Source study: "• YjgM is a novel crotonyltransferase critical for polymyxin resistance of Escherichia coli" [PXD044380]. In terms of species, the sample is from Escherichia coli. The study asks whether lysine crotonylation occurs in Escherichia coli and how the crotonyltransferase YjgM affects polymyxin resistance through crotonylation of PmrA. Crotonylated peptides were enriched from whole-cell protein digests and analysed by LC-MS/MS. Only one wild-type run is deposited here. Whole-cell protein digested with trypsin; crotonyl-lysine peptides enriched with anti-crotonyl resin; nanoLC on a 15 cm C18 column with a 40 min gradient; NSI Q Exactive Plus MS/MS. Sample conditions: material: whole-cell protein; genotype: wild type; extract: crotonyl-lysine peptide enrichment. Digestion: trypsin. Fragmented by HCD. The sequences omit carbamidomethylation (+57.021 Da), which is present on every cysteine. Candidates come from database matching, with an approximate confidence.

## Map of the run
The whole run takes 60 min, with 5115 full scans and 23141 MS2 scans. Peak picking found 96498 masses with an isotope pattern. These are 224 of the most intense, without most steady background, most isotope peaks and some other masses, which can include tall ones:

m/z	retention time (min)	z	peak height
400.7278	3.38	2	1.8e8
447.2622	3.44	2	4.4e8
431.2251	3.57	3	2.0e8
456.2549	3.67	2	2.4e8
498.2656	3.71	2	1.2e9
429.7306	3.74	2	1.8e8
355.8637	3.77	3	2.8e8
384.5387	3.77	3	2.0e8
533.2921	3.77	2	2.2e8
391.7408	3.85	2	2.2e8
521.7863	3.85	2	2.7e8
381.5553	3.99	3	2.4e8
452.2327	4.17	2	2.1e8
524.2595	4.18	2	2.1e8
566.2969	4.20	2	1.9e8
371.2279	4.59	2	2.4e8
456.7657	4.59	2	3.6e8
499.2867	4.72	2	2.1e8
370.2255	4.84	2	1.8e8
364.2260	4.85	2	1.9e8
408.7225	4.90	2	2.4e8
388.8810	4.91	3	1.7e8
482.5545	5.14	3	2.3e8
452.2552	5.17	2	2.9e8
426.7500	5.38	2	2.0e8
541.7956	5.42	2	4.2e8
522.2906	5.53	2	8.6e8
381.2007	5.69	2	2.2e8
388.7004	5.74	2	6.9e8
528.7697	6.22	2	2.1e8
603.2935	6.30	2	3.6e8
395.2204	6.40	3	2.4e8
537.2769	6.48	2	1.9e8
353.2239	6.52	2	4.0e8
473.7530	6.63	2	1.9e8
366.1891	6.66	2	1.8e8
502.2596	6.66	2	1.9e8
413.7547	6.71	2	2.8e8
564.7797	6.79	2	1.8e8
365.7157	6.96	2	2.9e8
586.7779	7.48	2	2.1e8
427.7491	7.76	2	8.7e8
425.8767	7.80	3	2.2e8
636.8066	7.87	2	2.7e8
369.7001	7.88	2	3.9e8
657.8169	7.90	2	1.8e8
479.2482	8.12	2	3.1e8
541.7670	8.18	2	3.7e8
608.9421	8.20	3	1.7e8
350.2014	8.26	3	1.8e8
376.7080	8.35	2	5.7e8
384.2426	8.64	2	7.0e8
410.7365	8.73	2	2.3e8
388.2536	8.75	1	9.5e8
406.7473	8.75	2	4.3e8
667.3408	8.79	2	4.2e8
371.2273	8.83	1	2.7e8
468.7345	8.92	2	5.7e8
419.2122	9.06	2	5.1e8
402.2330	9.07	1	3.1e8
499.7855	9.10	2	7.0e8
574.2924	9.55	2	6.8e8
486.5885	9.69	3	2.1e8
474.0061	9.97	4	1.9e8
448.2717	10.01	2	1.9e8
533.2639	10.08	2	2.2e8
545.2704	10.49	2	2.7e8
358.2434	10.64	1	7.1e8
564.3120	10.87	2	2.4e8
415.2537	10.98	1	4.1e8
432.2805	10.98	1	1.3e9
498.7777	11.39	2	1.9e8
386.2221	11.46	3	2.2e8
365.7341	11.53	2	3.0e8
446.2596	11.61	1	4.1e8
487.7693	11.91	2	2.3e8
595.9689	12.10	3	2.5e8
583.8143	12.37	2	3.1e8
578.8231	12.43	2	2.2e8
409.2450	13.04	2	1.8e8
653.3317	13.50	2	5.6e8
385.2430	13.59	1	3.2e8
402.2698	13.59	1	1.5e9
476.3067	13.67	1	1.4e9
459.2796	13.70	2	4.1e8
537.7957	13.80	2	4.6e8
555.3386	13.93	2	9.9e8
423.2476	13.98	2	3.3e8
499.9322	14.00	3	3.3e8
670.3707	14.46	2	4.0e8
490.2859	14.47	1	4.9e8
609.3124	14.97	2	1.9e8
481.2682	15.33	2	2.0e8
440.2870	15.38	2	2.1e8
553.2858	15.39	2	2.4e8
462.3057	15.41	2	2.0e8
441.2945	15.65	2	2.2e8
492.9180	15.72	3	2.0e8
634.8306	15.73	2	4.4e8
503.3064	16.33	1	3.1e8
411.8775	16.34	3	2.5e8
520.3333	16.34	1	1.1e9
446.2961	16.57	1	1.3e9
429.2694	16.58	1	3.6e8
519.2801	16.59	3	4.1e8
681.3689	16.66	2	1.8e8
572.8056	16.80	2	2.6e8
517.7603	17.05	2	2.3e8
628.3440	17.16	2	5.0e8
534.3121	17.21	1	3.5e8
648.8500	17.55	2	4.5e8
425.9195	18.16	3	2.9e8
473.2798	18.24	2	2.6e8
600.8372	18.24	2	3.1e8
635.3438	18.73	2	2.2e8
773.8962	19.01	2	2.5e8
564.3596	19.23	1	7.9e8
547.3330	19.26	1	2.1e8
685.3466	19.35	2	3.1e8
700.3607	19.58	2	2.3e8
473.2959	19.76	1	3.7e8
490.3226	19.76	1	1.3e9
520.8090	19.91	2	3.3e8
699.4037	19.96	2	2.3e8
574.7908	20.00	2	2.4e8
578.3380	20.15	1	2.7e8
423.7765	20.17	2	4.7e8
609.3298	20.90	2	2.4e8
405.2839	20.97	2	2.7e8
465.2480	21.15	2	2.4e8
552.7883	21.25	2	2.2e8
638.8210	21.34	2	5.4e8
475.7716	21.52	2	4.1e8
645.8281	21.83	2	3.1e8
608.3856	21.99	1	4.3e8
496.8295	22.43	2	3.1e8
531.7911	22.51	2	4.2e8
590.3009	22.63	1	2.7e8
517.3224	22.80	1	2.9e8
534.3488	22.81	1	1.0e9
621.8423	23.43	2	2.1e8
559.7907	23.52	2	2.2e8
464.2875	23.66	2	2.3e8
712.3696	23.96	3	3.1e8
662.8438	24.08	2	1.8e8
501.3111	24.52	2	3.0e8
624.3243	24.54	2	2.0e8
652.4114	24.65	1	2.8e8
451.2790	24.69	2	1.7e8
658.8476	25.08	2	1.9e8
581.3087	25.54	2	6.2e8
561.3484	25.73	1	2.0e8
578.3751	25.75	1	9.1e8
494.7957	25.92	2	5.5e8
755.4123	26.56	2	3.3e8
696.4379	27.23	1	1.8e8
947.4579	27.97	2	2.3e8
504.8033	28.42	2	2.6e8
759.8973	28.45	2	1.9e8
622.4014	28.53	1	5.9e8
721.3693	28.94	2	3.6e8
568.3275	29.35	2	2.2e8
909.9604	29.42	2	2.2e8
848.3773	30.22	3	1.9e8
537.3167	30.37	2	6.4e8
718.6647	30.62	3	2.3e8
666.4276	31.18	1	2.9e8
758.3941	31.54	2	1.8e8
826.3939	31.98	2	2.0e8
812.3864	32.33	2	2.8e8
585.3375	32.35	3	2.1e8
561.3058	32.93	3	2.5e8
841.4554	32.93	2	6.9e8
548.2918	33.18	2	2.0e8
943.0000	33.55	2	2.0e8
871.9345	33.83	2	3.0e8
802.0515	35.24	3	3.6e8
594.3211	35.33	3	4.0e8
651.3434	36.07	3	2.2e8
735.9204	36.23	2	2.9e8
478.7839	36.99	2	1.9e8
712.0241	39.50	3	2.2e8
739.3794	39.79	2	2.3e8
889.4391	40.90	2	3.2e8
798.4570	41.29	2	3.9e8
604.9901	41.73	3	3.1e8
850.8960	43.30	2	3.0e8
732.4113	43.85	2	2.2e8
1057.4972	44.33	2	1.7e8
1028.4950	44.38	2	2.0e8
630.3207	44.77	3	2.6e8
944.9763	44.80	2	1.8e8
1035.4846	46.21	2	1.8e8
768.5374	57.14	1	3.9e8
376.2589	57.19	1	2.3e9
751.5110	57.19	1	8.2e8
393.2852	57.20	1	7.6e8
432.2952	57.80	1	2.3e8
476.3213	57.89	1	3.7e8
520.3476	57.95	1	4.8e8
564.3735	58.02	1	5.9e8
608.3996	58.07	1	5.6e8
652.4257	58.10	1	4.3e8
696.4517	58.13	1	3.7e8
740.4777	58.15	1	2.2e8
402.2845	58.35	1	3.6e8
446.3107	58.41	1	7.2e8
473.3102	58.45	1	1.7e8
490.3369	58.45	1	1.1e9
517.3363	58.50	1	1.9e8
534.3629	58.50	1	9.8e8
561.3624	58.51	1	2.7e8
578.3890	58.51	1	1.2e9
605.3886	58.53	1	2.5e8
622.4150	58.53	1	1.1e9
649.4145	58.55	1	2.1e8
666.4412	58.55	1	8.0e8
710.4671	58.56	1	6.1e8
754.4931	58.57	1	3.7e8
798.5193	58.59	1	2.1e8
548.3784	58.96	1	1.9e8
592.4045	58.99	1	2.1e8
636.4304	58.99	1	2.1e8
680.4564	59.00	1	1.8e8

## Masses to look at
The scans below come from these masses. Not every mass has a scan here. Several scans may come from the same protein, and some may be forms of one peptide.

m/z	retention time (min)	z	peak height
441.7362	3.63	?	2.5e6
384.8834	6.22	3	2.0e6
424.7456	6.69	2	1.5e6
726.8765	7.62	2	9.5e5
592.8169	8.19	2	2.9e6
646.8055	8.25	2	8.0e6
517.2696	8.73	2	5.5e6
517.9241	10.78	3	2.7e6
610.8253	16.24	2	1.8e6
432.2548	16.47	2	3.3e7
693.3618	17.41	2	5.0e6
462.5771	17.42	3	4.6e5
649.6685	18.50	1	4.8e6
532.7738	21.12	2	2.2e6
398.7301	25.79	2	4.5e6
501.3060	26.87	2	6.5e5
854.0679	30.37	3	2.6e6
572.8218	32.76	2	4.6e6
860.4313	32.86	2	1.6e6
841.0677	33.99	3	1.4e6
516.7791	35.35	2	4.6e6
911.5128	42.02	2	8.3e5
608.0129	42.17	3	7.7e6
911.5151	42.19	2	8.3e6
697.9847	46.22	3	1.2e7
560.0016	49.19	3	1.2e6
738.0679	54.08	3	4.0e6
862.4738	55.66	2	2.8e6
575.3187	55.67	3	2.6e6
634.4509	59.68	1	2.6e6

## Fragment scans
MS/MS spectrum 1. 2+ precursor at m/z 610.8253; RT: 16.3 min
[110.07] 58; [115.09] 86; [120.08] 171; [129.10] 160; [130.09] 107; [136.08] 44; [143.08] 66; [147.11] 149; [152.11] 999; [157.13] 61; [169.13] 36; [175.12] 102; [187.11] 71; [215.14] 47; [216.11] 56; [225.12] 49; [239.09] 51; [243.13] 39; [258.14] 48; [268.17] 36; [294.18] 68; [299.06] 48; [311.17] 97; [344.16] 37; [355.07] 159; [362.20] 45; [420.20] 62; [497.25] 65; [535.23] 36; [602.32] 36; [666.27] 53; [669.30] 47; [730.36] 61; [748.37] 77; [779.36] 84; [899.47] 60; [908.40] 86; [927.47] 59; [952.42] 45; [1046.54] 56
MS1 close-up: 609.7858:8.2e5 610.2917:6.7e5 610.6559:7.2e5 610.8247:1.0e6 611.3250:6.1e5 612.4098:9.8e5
Peaks accounted for: y1 at 147.11 | y2 at 294.18 | b4 at 497.25 | b7 at 927.47 | y1-H2O at 129.10 | y1-NH3 at 130.09 | y8-H2O at 1046.54 | a7 at 899.47 | p-NH3++ at 602.32 | imm F at 120.08
Peptide: RQPDFSK(+68.03)FK
Probability correct: 0.90
Other contenders: nothing close
Protein: 1,4-dihydroxy-2-naphthoyl-CoA synthase (menB, P0ABU0)

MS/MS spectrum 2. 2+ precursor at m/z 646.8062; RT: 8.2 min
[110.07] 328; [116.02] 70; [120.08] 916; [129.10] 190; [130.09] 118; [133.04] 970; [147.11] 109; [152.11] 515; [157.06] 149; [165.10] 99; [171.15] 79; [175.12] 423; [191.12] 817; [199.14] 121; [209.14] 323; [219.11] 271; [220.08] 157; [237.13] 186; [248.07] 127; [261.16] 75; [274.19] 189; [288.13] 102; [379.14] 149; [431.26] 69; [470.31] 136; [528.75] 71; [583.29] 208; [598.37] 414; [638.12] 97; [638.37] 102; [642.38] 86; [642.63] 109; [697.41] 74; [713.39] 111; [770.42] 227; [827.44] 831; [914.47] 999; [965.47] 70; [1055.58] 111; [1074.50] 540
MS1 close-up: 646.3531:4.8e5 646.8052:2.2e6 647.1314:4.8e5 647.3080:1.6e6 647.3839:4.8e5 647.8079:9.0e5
Peaks accounted for: y1 at 175.12 | y2 at 274.19 | y3 at 470.31 | y4 at 598.37 | y5 at 713.39 | y6 at 770.42 | y7 at 827.44 | y8 at 914.47 | y9 at 1074.50 | b2 at 219.11 | b3 at 379.14 | y9-H2O++ at 528.75 | a2 at 191.12 | internal CS-CO at 220.08 | internal CS at 248.07 | imm F at 120.08 | imm C(cam) at 133.04
Peptide: AFCSGGDQK(+68.03)VR
Probability correct: 0.99
Other contenders: nothing close
Protein: 1,4-dihydroxy-2-naphthoyl-CoA synthase (menB, P0ABU0)

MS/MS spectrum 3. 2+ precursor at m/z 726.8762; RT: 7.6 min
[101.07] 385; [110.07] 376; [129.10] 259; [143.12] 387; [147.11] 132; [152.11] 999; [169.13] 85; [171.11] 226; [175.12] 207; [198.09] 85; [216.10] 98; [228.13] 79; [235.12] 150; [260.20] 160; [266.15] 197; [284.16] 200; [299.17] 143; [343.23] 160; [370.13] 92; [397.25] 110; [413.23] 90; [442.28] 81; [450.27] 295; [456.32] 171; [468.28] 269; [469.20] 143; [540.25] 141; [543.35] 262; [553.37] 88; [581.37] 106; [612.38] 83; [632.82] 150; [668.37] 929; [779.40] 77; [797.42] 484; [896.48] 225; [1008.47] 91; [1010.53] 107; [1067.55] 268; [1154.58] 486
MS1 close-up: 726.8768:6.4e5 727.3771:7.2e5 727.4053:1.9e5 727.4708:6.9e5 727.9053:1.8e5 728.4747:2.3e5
Peaks accounted for: y1 at 175.12 | y3 at 442.28 | y5 at 668.37 | y6 at 797.42 | y7 at 896.48 | y8 at 1010.53 | y9 at 1067.55 | y10 at 1154.58 | b2 at 171.11 | b3 at 299.17 | y6-H2O at 779.40 | y11-H2O++ at 632.82 | b6-NH3 at 540.25 | a2 at 143.12 | internal QS-H2O at 198.09 | internal QS at 216.10 | internal VQ at 228.13 | imm Q at 101.07
Peptide: AVQSGNVEPEK(+68.03)AR
Probability correct: 0.99
Other contenders: nothing close
Protein: Fe(3+) dicitrate transport protein FecA (fecA, P13036)

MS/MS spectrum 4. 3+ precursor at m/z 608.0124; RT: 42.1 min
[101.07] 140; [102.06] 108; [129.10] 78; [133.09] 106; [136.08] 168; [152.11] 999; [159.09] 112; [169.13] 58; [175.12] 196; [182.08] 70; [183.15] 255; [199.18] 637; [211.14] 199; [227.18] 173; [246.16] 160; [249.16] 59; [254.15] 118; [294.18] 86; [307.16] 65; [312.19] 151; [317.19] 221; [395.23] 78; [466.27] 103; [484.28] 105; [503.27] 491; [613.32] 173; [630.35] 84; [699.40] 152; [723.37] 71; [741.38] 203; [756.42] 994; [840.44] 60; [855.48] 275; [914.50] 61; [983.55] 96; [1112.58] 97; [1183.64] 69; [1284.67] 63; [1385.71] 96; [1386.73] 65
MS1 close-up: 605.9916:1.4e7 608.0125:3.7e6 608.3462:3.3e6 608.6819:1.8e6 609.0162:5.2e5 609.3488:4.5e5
Peaks accounted for: y1 at 175.12 | y2 at 246.16 | y3 at 317.19 | y4 at 503.27 | y5 at 699.40 | y6 at 756.42 | y7 at 855.48 | y8 at 983.55 | y9 at 1112.58 | y11 at 1284.67 | y12 at 1385.71 | b2 at 227.18 | a2 at 199.18 | internal IP-CO at 183.15 | internal IP at 211.14 | internal GK(+68.03) at 254.15 | internal PLT-H2O at 294.18 | internal PLT at 312.19 | internal PLTTA at 484.28 | internal PLTTAE at 613.32 | imm Q at 101.07 | imm E at 102.06 | imm W at 159.09
Peptide: LIPLTTAEQVGK(+68.03)WAAR
Probability correct: 0.99
Other contenders: nothing close
Protein: Glucosamine-6-phosphate deaminase (nagB, P0A760)

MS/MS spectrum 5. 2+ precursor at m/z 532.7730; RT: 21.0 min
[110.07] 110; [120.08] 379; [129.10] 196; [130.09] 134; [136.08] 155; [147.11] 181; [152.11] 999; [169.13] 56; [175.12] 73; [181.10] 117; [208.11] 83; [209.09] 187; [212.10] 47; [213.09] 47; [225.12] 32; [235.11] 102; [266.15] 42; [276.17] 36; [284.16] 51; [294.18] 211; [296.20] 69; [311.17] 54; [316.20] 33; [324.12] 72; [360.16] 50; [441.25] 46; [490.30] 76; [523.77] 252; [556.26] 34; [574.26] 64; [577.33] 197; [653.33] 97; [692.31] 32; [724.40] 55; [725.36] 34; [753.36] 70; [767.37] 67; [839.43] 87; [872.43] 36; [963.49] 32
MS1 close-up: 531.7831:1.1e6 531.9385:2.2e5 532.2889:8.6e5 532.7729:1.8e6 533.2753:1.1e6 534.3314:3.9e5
Peaks accounted for: y1 at 147.11 | y2 at 294.18 | y3 at 490.30 | y4 at 577.33 | y5 at 724.40 | y6 at 839.43 | y1-H2O at 129.10 | y1-NH3 at 130.09 | y2-H2O at 276.17 | b2-H2O at 208.11 | b2-NH3 at 209.09 | b3-NH3 at 324.12 | b6-H2O at 753.36 | p-H2O++ at 523.77 | internal PD at 213.09 | internal FS at 235.11 | internal SK(+68.03)-H2O at 266.15 | internal SK(+68.03) at 284.16 | internal PDF at 360.16 | imm F at 120.08
Peptide: QPDFSK(+68.03)FK
Probability correct: 0.99
Other contenders: nothing close
Protein: 1,4-dihydroxy-2-naphthoyl-CoA synthase (menB, P0ABU0)

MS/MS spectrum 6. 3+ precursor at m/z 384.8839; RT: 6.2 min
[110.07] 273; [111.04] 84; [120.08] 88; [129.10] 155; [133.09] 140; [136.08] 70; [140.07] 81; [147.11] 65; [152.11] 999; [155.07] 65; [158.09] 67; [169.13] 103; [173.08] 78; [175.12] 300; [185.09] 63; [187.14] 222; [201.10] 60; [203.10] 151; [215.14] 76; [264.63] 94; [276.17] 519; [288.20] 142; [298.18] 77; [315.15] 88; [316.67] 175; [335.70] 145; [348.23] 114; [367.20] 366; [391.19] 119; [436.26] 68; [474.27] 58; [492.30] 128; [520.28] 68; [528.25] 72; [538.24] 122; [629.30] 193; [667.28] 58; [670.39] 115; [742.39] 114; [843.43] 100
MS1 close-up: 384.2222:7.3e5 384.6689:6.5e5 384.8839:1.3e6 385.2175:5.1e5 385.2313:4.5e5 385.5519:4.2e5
Peaks accounted for: y1 at 175.12 | y2 at 276.17 | y3 at 391.19 | y4 at 528.25 | y4++ at 264.63 | y5 at 629.30 | y5++ at 315.15 | y6 at 742.39 | y7 at 843.43 | y8++ at 520.28 | y1-NH3 at 158.09 | imm H at 110.07
Peptide: IK(+68.03)TLTHDTR
Probability correct: 0.99
Other contenders: nothing close
Protein: Glucosamine-6-phosphate deaminase (nagB, P0A760)

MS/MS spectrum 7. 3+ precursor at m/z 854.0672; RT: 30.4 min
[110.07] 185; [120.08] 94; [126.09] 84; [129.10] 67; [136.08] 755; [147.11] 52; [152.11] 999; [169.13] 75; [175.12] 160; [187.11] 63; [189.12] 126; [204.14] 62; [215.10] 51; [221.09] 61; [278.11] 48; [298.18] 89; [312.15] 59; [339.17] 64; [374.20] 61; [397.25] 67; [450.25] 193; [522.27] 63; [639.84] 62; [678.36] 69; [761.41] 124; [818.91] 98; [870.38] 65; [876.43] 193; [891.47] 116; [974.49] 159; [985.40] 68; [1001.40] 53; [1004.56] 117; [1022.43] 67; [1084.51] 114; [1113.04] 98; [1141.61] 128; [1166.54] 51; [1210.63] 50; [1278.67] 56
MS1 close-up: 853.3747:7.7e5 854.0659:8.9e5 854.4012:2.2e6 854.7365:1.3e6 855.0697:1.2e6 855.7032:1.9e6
Peaks accounted for: y1 at 175.12 | y3 at 450.25 | y5 at 678.36 | y7 at 891.47 | y8 at 1004.56 | y9 at 1141.61 | y10 at 1278.67 | y10++ at 639.84 | y13++ at 761.41 | y14++ at 818.91 | y15++ at 876.43 | y16++ at 974.49 | y19++ at 1113.04 | internal YG at 221.09 | internal YGG at 278.11 | internal K(+68.03)D at 312.15 | imm H at 110.07 | imm F at 120.08 | imm Y at 136.08
Peptide: GDYGGYK(+68.03)DDSGVHHLNVLDFQR
Probability correct: 0.99
Other contenders: nothing close
Protein: 1,4-dihydroxy-2-naphthoyl-CoA synthase (menB, P0ABU0)

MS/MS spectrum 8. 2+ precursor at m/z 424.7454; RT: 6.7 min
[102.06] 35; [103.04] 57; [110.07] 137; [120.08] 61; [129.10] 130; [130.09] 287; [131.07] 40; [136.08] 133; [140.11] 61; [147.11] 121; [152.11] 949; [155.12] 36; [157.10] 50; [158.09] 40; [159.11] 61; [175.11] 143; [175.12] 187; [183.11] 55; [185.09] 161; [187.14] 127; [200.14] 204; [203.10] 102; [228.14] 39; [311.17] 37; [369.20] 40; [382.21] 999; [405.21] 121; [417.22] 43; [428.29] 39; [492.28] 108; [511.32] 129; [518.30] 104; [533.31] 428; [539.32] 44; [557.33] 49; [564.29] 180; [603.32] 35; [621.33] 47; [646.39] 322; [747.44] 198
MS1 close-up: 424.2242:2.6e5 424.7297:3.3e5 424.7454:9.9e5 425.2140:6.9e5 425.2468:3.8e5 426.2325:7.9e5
Peaks accounted for: y1 at 175.12 | y4 at 533.31 | y5 at 646.39 | y6 at 747.44 | b2 at 203.10 | y1-NH3 at 158.09 | b2-H2O at 185.09 | a2 at 175.11 | imm E at 102.06
Peptide: TTITKER
Probability correct: 0.75
Other contenders: another sequence or form (0.25)
Protein: Uncharacterized protein (Z2391, A0A5Q2ER26), if the peptide is right

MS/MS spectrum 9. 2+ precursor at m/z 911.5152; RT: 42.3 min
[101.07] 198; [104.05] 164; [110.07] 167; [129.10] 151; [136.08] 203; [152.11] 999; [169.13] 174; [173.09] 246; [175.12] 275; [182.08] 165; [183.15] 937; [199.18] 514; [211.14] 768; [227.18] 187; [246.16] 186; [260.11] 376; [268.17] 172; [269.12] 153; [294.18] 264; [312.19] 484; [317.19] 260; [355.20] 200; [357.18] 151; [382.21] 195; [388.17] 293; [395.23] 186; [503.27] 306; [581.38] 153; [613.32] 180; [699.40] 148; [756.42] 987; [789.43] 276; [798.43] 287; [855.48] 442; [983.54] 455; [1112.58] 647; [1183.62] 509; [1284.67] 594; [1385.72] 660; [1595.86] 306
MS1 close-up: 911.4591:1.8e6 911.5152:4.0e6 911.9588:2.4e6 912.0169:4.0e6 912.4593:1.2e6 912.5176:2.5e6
The same neutral mass as scan 4, in a different charge state and at about the same time. Shared peaks include that scan's y4, y5, y6, y7, y8, y9, y11 and y12.
Peaks accounted for: y1 at 175.12 | y2 at 246.16 | y3 at 317.19 | y4 at 503.27 | y5 at 699.40 | y6 at 756.42 | y7 at 855.48 | y8 at 983.54 | y9 at 1112.58 | y10 at 1183.62 | y11 at 1284.67 | y12 at 1385.72 | y14 at 1595.86 | y14++ at 798.43 | b2 at 227.18 | y14-H2O++ at 789.43 | a2 at 199.18 | internal TA at 173.09 | internal IP-CO at 183.15 | internal IP at 211.14 | internal PLT-H2O at 294.18 | internal PLT at 312.19 | internal EQV at 357.18 | internal PLTTAE at 613.32 | imm Q at 101.07
Peptide: LIPLTTAEQVGK(+68.03)WAAR
Probability correct: 0.99
Other contenders: nothing close
Protein: Glucosamine-6-phosphate deaminase (nagB, P0A760)

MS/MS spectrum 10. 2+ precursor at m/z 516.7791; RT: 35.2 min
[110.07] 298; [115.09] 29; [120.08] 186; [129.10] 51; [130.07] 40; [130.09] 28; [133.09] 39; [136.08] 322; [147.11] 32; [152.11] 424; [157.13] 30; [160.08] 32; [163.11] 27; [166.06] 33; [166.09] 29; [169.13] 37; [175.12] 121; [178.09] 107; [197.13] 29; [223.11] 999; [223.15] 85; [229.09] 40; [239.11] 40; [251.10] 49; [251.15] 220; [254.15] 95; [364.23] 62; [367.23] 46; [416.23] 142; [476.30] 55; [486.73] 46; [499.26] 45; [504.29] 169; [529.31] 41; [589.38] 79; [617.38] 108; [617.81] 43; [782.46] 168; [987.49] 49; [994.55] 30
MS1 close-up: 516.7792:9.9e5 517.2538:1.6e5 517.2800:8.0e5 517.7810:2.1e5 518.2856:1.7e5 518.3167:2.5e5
Peaks accounted for: y1 at 166.09 | y3 at 416.23 | y4 at 529.31 | y6 at 782.46 | b2 at 251.10 | a2 at 223.11 | internal IH-CO at 223.15 | internal IH at 251.15 | internal GK(+68.03) at 254.15 | internal IHL at 364.23 | internal GK(+68.03)I at 367.23 | internal GK(+68.03)IH at 504.29 | imm H at 110.07 | imm F at 120.08 | imm Y at 136.08
Peptide: SYGK(+68.03)IHLF
Probability correct: 0.55
Other contenders: another sequence or form (0.45)
Protein: Glucosamine-6-phosphate deaminase (nagB, P0A760), if the peptide is right

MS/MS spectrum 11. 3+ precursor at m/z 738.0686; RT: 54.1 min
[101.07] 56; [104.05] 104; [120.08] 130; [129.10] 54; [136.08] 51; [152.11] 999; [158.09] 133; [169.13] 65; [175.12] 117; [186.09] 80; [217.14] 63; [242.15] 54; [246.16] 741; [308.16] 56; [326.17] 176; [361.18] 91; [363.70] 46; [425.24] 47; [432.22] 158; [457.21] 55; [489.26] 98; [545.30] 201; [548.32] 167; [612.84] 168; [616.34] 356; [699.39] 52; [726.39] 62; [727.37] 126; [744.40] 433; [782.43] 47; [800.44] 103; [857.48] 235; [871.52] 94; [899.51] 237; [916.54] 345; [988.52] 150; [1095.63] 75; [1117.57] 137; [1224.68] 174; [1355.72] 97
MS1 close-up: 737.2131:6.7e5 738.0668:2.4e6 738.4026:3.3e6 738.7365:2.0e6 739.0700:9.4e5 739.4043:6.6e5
Peaks accounted for: y1 at 175.12 | y2 at 246.16 | y3 at 361.18 | y4 at 432.22 | y5 at 545.30 | y6 at 616.34 | y7 at 744.40 | y8 at 857.48 | y9 at 988.52 | y10 at 1117.57 | b2 at 186.09 | b4 at 489.26 | b6 at 699.39 | b7 at 800.44 | b8 at 899.51 | b9 at 1095.63 | b9++ at 548.32 | b10 at 1224.68 | b10++ at 612.84 | b11 at 1355.72 | y7-H2O at 726.39 | y7-NH3 at 727.37 | y7-H2O++ at 363.70 | b7-H2O at 782.43 | a2 at 158.09 | a8 at 871.52 | internal IQ at 242.15 | internal K(+68.03)E-H2O at 308.16 | internal K(+68.03)E at 326.17 | internal VK(+68.03)E at 425.24 | internal K(+68.03)EM at 457.21 | imm Q at 101.07 | imm M at 104.05 | imm F at 120.08
Peptide: NAFRPLTVK(+68.03)EMIQALADAR
Probability correct: 0.99
Other contenders: nothing close
Protein: 1,4-dihydroxy-2-naphthoyl-CoA synthase (menB, P0ABU0)

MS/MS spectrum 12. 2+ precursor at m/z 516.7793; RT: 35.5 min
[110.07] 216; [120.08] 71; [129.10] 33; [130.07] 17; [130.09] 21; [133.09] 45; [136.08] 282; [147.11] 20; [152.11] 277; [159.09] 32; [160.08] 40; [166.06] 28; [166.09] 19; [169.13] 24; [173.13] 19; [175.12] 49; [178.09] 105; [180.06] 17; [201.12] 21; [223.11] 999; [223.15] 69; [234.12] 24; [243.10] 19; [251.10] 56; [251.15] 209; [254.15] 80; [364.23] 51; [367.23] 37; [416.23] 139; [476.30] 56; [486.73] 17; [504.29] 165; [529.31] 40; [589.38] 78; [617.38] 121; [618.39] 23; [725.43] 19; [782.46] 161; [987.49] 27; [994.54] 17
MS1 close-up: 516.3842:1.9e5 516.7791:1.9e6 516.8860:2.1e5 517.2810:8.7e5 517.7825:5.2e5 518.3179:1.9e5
Peaks accounted for: y1 at 166.09 | y3 at 416.23 | y4 at 529.31 | y5 at 725.43 | y6 at 782.46 | b2 at 251.10 | a2 at 223.11 | internal IH-CO at 223.15 | internal IH at 251.15 | internal GK(+68.03) at 254.15 | internal IHL at 364.23 | internal GK(+68.03)I at 367.23 | internal GK(+68.03)IH at 504.29 | imm H at 110.07 | imm F at 120.08 | imm Y at 136.08
Peptide: SYGK(+68.03)IHLF
Probability correct: 0.75
Other contenders: another sequence or form (0.25)
Protein: Glucosamine-6-phosphate deaminase (nagB, P0A760), if the peptide is right

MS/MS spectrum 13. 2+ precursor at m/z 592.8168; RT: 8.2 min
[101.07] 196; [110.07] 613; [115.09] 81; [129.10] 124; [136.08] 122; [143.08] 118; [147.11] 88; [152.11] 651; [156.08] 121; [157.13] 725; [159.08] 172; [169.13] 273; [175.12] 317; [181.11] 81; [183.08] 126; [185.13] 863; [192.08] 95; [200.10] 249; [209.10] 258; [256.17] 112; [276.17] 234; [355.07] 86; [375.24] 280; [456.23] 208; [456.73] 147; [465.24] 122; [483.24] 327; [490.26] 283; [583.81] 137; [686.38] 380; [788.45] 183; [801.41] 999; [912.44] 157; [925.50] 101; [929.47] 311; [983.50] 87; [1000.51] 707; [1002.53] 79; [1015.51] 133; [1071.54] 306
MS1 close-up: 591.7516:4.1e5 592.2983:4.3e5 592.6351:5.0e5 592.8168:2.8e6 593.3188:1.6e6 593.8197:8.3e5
Peaks accounted for: y1 at 175.12 | y2 at 276.17 | y3 at 375.24 | y4 at 490.26 | y5 at 686.38 | y6 at 801.41 | y7 at 929.47 | y7++ at 465.24 | y8 at 1000.51 | y9 at 1071.54 | b2 at 185.13 | b3 at 256.17 | y7-NH3 at 912.44 | y7-H2O++ at 456.23 | y7-NH3++ at 456.73 | a2 at 157.13 | p-H2O++ at 583.81 | internal AA-CO at 115.09 | internal AA at 143.08 | internal AQ at 200.10 | imm Q at 101.07
Peptide: LAAQDK(+68.03)DVTR
Probability correct: 0.99
Other contenders: nothing close
Protein: Penicillin-insensitive murein endopeptidase (mepA, Q8XCQ5)

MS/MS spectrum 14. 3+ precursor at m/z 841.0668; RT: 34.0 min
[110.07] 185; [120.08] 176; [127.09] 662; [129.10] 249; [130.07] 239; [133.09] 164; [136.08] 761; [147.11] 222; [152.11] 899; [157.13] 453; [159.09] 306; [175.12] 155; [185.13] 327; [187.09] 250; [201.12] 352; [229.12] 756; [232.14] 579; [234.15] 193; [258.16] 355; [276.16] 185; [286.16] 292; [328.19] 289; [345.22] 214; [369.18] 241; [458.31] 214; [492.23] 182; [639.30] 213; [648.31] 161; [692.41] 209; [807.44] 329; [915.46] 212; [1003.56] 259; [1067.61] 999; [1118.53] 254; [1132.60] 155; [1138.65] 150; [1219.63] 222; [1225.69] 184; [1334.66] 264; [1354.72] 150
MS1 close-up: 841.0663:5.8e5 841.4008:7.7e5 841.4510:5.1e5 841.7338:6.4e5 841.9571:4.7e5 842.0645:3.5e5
Peaks accounted for: y1 at 147.11 | y2 at 276.16 | y4 at 492.23 | y5 at 639.30 | y19++ at 1118.53 | b2 at 286.16 | y1-H2O at 129.10 | y3-H2O++ at 187.09 | a2 at 258.16 | imm H at 110.07 | imm F at 120.08 | imm Y at 136.08 | imm W at 159.09
Peptide: VWTESEK(+68.03)NHEAGGIYLFTDEK
Probability correct: 0.90
Other contenders: nothing close
Protein: Putative monooxygenase YdhR (ydhR, P0ACX3)

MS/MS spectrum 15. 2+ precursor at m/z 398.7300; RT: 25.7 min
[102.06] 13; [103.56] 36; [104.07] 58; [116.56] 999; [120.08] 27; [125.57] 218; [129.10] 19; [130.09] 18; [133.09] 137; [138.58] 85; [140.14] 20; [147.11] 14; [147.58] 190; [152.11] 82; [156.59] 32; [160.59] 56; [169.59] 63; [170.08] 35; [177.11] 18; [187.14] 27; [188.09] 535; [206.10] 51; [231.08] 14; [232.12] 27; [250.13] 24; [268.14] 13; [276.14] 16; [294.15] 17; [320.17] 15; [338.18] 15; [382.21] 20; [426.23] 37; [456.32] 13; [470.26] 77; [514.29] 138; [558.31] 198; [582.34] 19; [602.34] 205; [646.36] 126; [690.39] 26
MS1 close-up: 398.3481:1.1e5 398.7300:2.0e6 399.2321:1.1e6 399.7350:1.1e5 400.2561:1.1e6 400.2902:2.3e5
Peaks accounted for: no ion series assigned
Peptide: no peptide assigned

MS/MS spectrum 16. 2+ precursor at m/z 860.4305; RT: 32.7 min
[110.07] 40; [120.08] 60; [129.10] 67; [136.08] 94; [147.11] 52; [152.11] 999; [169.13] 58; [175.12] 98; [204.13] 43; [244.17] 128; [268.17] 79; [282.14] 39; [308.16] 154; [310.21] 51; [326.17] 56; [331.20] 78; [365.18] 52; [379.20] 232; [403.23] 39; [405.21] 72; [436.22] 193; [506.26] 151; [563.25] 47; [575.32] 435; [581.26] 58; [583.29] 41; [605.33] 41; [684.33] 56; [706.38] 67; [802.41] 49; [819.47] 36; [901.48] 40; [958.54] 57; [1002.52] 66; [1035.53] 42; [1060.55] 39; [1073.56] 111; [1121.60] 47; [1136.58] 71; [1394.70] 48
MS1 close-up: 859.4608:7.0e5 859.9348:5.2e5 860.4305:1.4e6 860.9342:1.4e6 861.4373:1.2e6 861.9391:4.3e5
Peaks accounted for: y1 at 147.11 | y2 at 244.17 | y3 at 331.20 | y5 at 575.32 | y9 at 958.54 | y10 at 1121.60 | y13 at 1394.70 | b2 at 326.17 | y1-H2O at 129.10 | b2-H2O at 308.16 | b3-H2O at 365.18 | b5-H2O at 581.26 | internal LVP at 310.21 | imm F at 120.08 | imm Y at 136.08
Peptide: EK(+68.03)GDTYGNLVPFSPK
Probability correct: 0.99
Other contenders: nothing close
Protein: Fe(3+) dicitrate transport protein FecA (fecA, P13036)

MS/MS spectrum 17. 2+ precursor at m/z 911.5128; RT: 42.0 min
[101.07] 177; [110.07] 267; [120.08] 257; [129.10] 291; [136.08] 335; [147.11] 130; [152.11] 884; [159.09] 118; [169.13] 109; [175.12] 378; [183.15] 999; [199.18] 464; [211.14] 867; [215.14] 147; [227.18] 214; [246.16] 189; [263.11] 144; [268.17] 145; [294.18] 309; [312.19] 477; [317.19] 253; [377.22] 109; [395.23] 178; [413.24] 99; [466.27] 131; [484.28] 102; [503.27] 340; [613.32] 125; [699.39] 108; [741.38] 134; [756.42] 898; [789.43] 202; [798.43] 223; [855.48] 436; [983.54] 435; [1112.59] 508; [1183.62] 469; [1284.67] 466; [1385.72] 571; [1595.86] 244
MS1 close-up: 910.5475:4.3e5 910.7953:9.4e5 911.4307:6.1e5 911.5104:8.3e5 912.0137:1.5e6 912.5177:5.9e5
Same neutral mass as scan 4, at another charge and at about the same time. Recurring here: scan 4's y4, y5, y6, y7, y8, y9, y11 and y12.
Peaks accounted for: y1 at 175.12 | y2 at 246.16 | y3 at 317.19 | y4 at 503.27 | y5 at 699.39 | y6 at 756.42 | y7 at 855.48 | y8 at 983.54 | y9 at 1112.59 | y10 at 1183.62 | y11 at 1284.67 | y12 at 1385.72 | y14 at 1595.86 | y14++ at 798.43 | b2 at 227.18 | y14-H2O++ at 789.43 | a2 at 199.18 | internal IP-CO at 183.15 | internal IP at 211.14 | internal LT at 215.14 | internal PLT-H2O at 294.18 | internal PLT at 312.19 | internal PLTT at 413.24 | internal PLTTA at 484.28 | internal PLTTAE at 613.32 | imm Q at 101.07 | imm W at 159.09
Peptide: LIPLTTAEQVGK(+68.03)WAAR
Probability correct: 0.99
Other contenders: nothing close
Protein: Glucosamine-6-phosphate deaminase (nagB, P0A760)

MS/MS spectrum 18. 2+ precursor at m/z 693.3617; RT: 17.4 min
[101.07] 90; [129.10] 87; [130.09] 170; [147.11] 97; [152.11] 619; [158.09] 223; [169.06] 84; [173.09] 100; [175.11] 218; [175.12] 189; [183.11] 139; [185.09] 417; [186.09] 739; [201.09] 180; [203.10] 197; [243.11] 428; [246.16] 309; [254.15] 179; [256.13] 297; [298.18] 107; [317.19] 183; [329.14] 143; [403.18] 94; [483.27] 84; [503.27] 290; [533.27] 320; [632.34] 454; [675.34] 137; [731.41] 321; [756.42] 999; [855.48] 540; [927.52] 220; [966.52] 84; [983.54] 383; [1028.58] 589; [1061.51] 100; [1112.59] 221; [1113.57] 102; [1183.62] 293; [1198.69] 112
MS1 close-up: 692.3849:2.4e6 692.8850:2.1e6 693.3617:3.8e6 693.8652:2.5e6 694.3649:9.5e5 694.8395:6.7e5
Against scan 17, the neutral mass is about 436.30 Da lighter. The peaks in common include scan 17's y2, y3, y4, y6, y7, y8, y9 and y10.
Peaks accounted for: y1 at 175.12 | y2 at 246.16 | y3 at 317.19 | y4 at 503.27 | y6 at 756.42 | y7 at 855.48 | y8 at 983.54 | y9 at 1112.59 | y10 at 1183.62 | b2 at 203.10 | b4 at 403.18 | y1-NH3 at 158.09 | y8-NH3 at 966.52 | b2-H2O at 185.09 | b3-H2O at 256.13 | a2 at 175.11 | internal TA at 173.09 | internal AE at 201.09 | internal GK(+68.03) at 254.15 | internal AEQ at 329.14 | imm Q at 101.07
Peptide: TTAEQVGK(+68.03)WAAR
Probability correct: 0.90
Other contenders: nothing close
Protein: Glucosamine-6-phosphate deaminase (nagB, P0A760)

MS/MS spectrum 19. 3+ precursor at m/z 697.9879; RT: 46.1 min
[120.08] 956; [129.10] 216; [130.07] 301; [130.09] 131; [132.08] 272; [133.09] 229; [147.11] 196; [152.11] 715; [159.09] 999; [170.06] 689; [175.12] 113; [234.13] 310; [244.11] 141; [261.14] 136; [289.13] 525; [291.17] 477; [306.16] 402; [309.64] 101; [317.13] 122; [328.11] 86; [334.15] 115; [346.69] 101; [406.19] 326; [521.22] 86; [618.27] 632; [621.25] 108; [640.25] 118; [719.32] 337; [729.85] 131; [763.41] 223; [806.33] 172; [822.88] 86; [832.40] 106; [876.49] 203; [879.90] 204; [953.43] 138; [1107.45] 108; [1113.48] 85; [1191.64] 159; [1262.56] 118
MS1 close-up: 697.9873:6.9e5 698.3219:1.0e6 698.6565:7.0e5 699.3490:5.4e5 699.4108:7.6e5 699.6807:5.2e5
Peaks accounted for: no ion series assigned
Peptide: no confident match

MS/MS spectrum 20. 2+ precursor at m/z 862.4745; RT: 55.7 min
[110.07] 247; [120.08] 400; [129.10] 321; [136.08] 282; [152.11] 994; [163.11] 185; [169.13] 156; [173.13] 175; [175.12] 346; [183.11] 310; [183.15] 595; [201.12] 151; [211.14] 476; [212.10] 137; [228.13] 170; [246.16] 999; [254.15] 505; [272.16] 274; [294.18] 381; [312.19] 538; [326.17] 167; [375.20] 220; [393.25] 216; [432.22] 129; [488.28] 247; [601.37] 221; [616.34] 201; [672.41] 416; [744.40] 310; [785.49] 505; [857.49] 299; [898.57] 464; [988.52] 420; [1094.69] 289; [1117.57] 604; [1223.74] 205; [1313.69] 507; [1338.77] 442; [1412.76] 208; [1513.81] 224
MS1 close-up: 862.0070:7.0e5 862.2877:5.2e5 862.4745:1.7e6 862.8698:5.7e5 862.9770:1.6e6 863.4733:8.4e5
Compared with scan 11, this peptide measures about 488.25 Da lighter. Recurring here: scan 11's y1, y2, y4, y6, y7, y8, y9 and y10. Moved by the same mass: scan 11's b6 to 211.14 (b2 here), b7 to 312.19 (b3 here).
Peaks accounted for: y1 at 175.12 | y2 at 246.16 | y4 at 432.22 | y6 at 616.34 | y7 at 744.40 | y8 at 857.49 | y9 at 988.52 | y10 at 1117.57 | y11 at 1313.69 | y12 at 1412.76 | y13 at 1513.81 | b2 at 211.14 | b3 at 312.19 | b3-H2O at 294.18 | b4-H2O at 393.25 | a2 at 183.15 | internal TV-CO at 173.13 | internal TV-H2O at 183.11 | internal TV at 201.12 | internal K(+68.03)E at 326.17
Peptide: PLTVK(+68.03)EMIQALADAR
Probability correct: 0.90
Other contenders: nothing close
Protein: 1,4-dihydroxy-2-naphthoyl-CoA synthase (menB, P0ABU0)

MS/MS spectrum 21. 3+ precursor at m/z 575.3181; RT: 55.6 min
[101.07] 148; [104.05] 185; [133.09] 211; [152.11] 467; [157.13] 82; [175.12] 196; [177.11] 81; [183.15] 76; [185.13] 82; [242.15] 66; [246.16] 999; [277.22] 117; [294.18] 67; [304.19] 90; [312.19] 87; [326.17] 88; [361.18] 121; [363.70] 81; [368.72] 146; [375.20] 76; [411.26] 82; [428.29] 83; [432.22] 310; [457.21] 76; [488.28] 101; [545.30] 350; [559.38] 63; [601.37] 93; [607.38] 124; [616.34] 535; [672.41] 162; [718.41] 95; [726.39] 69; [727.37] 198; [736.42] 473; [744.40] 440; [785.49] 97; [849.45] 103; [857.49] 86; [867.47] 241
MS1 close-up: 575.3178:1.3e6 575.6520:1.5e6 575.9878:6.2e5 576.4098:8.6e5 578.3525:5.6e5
The same neutral mass as scan 20, at another charge and at about the same time. The peaks in common include scan 20's b3, y1, y2, y4, y6, y7 and y8.
Peaks accounted for: y1 at 175.12 | y2 at 246.16 | y3 at 361.18 | y4 at 432.22 | y5 at 545.30 | y6 at 616.34 | y7 at 744.40 | y8 at 857.49 | b3 at 312.19 | b4 at 411.26 | b5 at 607.38 | b5++ at 304.19 | b6 at 736.42 | b6++ at 368.72 | b7 at 867.47 | y7-H2O at 726.39 | y7-NH3 at 727.37 | y7-H2O++ at 363.70 | b3-H2O at 294.18 | b6-H2O at 718.41 | b7-H2O at 849.45 | a2 at 183.15 | internal AL-CO at 157.13 | internal AL at 185.13 | internal IQ at 242.15 | internal K(+68.03)E at 326.17 | internal K(+68.03)EM at 457.21 | imm Q at 101.07 | imm M at 104.05
Peptide: PLTVK(+68.03)EMIQALADAR
Probability correct: 0.90
Other contenders: nothing close
Protein: 1,4-dihydroxy-2-naphthoyl-CoA synthase (menB, P0ABU0)

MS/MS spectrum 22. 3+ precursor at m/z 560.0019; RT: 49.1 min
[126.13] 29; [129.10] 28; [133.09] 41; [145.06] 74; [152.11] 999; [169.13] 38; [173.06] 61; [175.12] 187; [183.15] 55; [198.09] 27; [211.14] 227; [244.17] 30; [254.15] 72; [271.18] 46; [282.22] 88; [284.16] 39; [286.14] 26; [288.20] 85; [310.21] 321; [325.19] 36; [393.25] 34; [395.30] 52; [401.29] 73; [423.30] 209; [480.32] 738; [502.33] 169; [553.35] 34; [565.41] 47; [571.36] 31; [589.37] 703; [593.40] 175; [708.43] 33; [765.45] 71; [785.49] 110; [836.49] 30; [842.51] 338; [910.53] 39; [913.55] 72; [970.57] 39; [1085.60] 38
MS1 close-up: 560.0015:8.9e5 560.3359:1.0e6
Peaks accounted for: no ion series assigned
Peptide: no confident match

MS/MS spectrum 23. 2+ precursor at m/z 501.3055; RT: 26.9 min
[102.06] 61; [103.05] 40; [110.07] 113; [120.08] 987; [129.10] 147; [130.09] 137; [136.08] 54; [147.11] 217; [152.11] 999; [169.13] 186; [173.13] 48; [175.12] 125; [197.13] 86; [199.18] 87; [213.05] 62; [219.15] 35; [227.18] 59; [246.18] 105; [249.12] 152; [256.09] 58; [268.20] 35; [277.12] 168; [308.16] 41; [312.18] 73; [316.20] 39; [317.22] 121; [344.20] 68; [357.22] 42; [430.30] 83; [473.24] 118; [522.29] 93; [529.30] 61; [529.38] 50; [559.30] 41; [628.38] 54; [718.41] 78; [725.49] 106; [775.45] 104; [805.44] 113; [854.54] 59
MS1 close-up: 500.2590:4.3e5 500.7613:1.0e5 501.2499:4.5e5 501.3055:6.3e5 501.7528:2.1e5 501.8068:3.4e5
Peaks accounted for: y1 at 147.11 | y3 at 317.22 | y4 at 430.30 | y6 at 725.49 | y7 at 854.54 | b2 at 277.12 | b3 at 473.24 | y1-H2O at 129.10 | y1-NH3 at 130.09 | a2 at 249.12 | imm E at 102.06 | imm F at 120.08
Peptide: FEK(+68.03)VIGLK
Probability correct: 0.99
Other contenders: nothing close
Protein: Transcriptional activator protein LysR (lysR, P03030)

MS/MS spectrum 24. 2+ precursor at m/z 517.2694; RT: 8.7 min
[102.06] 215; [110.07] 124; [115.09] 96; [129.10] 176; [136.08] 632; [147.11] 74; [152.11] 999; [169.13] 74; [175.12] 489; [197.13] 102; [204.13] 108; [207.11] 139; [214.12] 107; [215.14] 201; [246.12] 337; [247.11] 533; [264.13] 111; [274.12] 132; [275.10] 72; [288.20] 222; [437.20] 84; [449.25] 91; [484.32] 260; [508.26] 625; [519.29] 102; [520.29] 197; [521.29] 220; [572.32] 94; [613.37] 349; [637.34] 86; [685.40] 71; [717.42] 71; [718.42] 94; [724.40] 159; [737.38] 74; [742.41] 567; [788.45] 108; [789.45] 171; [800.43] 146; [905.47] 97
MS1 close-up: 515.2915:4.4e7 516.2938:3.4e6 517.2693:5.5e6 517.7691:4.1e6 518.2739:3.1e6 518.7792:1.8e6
Peaks accounted for: y1 at 175.12 | y2 at 288.20 | y3 at 484.32 | y4 at 613.37 | y5 at 742.41 | y6 at 905.47 | y5-H2O at 724.40 | b2-H2O at 274.12 | b2-NH3 at 275.10 | a2 at 264.13 | p-H2O++ at 508.26 | imm E at 102.06 | imm Y at 136.08
Peptide: QYEEK(+68.03)IR
Probability correct: 0.99
Other contenders: nothing close
Protein: Glucosamine-6-phosphate deaminase (nagB, P0A760)

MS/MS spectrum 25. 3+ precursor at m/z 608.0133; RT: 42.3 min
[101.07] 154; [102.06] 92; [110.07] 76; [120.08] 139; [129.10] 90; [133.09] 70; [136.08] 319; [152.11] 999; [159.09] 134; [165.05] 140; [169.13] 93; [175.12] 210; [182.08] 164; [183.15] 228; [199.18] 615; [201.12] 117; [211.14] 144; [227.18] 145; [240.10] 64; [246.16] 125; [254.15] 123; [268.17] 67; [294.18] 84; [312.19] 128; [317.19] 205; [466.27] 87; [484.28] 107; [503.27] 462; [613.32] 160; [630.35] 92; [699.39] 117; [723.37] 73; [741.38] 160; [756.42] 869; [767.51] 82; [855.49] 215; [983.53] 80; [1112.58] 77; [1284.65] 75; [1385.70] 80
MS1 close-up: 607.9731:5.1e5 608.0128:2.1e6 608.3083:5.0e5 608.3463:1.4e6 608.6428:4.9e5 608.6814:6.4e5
The same neutral mass as scan 9, in a different charge state and at about the same time. Shared peaks include that scan's y4, y5, y6, y7, y8, y9, y11 and y12.
Peaks accounted for: y1 at 175.12 | y2 at 246.16 | y3 at 317.19 | y4 at 503.27 | y5 at 699.39 | y6 at 756.42 | y7 at 855.49 | y8 at 983.53 | y9 at 1112.58 | y11 at 1284.65 | y12 at 1385.70 | b2 at 227.18 | a2 at 199.18 | internal IP-CO at 183.15 | internal IP at 211.14 | internal GK(+68.03) at 254.15 | internal PLT-H2O at 294.18 | internal PLT at 312.19 | internal PLTTA at 484.28 | internal PLTTAE at 613.32 | imm Q at 101.07 | imm E at 102.06 | imm W at 159.09
Peptide: LIPLTTAEQVGK(+68.03)WAAR
Probability correct: 0.99
Other contenders: nothing close
Protein: Glucosamine-6-phosphate deaminase (nagB, P0A760)

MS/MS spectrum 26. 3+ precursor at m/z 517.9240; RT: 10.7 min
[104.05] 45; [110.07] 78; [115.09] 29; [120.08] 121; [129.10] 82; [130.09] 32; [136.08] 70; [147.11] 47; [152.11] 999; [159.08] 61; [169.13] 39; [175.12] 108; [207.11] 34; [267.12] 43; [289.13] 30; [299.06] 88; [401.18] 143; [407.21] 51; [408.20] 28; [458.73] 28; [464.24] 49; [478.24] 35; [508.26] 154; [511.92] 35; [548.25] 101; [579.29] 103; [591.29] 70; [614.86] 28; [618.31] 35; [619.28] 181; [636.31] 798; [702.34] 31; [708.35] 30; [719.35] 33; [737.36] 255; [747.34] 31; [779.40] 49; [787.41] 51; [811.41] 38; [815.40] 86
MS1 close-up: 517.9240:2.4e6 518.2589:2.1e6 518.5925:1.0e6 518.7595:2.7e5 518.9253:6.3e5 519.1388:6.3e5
Peaks accounted for: y1 at 175.12 | y3 at 407.21 | y4 at 508.26 | y5 at 579.29 | y6 at 636.31 | y7 at 737.36 | b3 at 401.18 | b4 at 548.25 | b5 at 619.28 | b6 at 815.40 | b6++ at 408.20 | b7++ at 458.73 | y2-NH3 at 289.13 | y6-H2O at 618.31 | y7-H2O at 719.35 | b8-H2O++ at 478.24 | a5 at 591.29 | a6 at 787.41 | p-H2O+++ at 511.92 | internal TG at 159.08 | imm M at 104.05 | imm F at 120.08
Peptide: REDFAK(+68.03)TGATTMR
Probability correct: 0.99
Other contenders: nothing close
Protein: Fe(3+) dicitrate transport protein FecA (fecA, P13036)

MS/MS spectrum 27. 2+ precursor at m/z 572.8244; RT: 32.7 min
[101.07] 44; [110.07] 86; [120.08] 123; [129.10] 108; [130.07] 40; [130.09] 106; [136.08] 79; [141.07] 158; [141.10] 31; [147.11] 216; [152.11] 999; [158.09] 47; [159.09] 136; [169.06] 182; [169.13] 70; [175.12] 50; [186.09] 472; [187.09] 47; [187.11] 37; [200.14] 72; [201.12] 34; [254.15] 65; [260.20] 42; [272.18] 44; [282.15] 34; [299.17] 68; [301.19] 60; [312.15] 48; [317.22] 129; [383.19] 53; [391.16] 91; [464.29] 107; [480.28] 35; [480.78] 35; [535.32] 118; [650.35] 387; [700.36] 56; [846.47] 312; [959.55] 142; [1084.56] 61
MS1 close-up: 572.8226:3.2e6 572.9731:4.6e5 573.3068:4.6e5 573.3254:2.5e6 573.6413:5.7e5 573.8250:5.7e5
Peaks accounted for: y1 at 147.11 | y2 at 260.20 | y3 at 317.22 | y4 at 464.29 | y5 at 535.32 | y6 at 650.35 | y7 at 846.47 | y8 at 959.55 | y8++ at 480.28 | b2 at 186.09 | b3 at 299.17 | y1-H2O at 129.10 | y1-NH3 at 130.09 | b2-NH3 at 169.06 | b3-NH3 at 282.15 | a2 at 158.09 | internal K(+68.03)D at 312.15 | internal K(+68.03)DA at 383.19 | internal DAFG at 391.16 | imm F at 120.08 | b2 isotope at 187.09 | y8++ isotope at 480.78
Peptide: ANLK(+68.03)DAFGIK
Probability correct: 0.99
Other contenders: nothing close
Protein: Ribosome maturation factor RimM (rimM, P0A7X8)

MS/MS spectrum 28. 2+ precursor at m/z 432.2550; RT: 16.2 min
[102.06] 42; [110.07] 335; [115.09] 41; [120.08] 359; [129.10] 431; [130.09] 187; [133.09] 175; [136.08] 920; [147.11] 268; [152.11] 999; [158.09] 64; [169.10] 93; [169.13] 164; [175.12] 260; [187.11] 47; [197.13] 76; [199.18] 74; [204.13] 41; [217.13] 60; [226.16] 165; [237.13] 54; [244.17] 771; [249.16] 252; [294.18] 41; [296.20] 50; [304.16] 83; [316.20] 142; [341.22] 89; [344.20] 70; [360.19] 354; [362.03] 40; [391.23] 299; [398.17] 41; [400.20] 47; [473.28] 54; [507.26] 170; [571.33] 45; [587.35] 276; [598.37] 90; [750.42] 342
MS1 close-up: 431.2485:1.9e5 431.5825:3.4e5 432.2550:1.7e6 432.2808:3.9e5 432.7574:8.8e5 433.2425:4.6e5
Peaks accounted for: no ion series assigned
Peptide: no reliable match

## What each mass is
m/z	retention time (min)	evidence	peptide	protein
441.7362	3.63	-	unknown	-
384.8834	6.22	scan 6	IK(+68.03)TLTHDTR	nagB
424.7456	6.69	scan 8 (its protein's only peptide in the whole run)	TTITKER (uncertain)	Uncharacterized protein (A0A5Q2ER26), if the peptide is right (rests on one peptide)
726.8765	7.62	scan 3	AVQSGNVEPEK(+68.03)AR	fecA
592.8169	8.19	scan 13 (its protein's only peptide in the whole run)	LAAQDK(+68.03)DVTR	mepA (rests on one peptide)
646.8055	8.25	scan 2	AFCSGGDQK(+68.03)VR	menB
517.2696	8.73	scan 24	QYEEK(+68.03)IR	nagB
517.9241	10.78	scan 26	REDFAK(+68.03)TGATTMR	fecA
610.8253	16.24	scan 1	RQPDFSK(+68.03)FK	menB
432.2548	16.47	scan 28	unknown	-
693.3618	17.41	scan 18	TTAEQVGK(+68.03)WAAR	nagB
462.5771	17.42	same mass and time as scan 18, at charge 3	TTAEQVGK(+68.03)WAAR	nagB
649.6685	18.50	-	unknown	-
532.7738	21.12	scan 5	QPDFSK(+68.03)FK	menB
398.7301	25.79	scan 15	unknown	-
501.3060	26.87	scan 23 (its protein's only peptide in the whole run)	FEK(+68.03)VIGLK	lysR (rests on one peptide)
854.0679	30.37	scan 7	GDYGGYK(+68.03)DDSGVHHLNVLDFQR	menB
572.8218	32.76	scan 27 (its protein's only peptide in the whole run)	ANLK(+68.03)DAFGIK	rimM (rests on one peptide)
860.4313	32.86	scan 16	EK(+68.03)GDTYGNLVPFSPK	fecA
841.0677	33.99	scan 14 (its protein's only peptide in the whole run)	VWTESEK(+68.03)NHEAGGIYLFTDEK	ydhR (rests on one peptide)
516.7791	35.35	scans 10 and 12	SYGK(+68.03)IHLF (uncertain)	nagB, if the peptide is right
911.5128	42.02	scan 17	LIPLTTAEQVGK(+68.03)WAAR	nagB
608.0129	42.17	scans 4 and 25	LIPLTTAEQVGK(+68.03)WAAR	nagB
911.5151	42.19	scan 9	LIPLTTAEQVGK(+68.03)WAAR	nagB
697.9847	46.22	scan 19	unknown	-
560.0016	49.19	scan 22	unknown	-
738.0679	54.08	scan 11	NAFRPLTVK(+68.03)EMIQALADAR	menB
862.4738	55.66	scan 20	PLTVK(+68.03)EMIQALADAR	menB
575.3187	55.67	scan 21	PLTVK(+68.03)EMIQALADAR	menB
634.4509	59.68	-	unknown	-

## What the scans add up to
- Scans 1, 2, 5, 7, 11, 20 and 21: 6 peptides of 1,4-dihydroxy-2-naphthoyl-CoA synthase (menB, P0ABU0). These scans cover residues 46-64, 81-113 and 274-282 of its 285 residues.
- Scans 3, 16 and 26: 3 peptides of Fe(3+) dicitrate transport protein FecA (fecA, P13036). These scans cover residues 142-154, 559-571 and 652-666 of its 774 residues.
- Scans 4, 6, 9, 17, 18, 24 and 25: 4 peptides of Glucosamine-6-phosphate deaminase (nagB, P0A760). These scans cover residues 3-18, 120-126 and 159-167 of its 266 residues. Scans 10 and 12 may belong here too.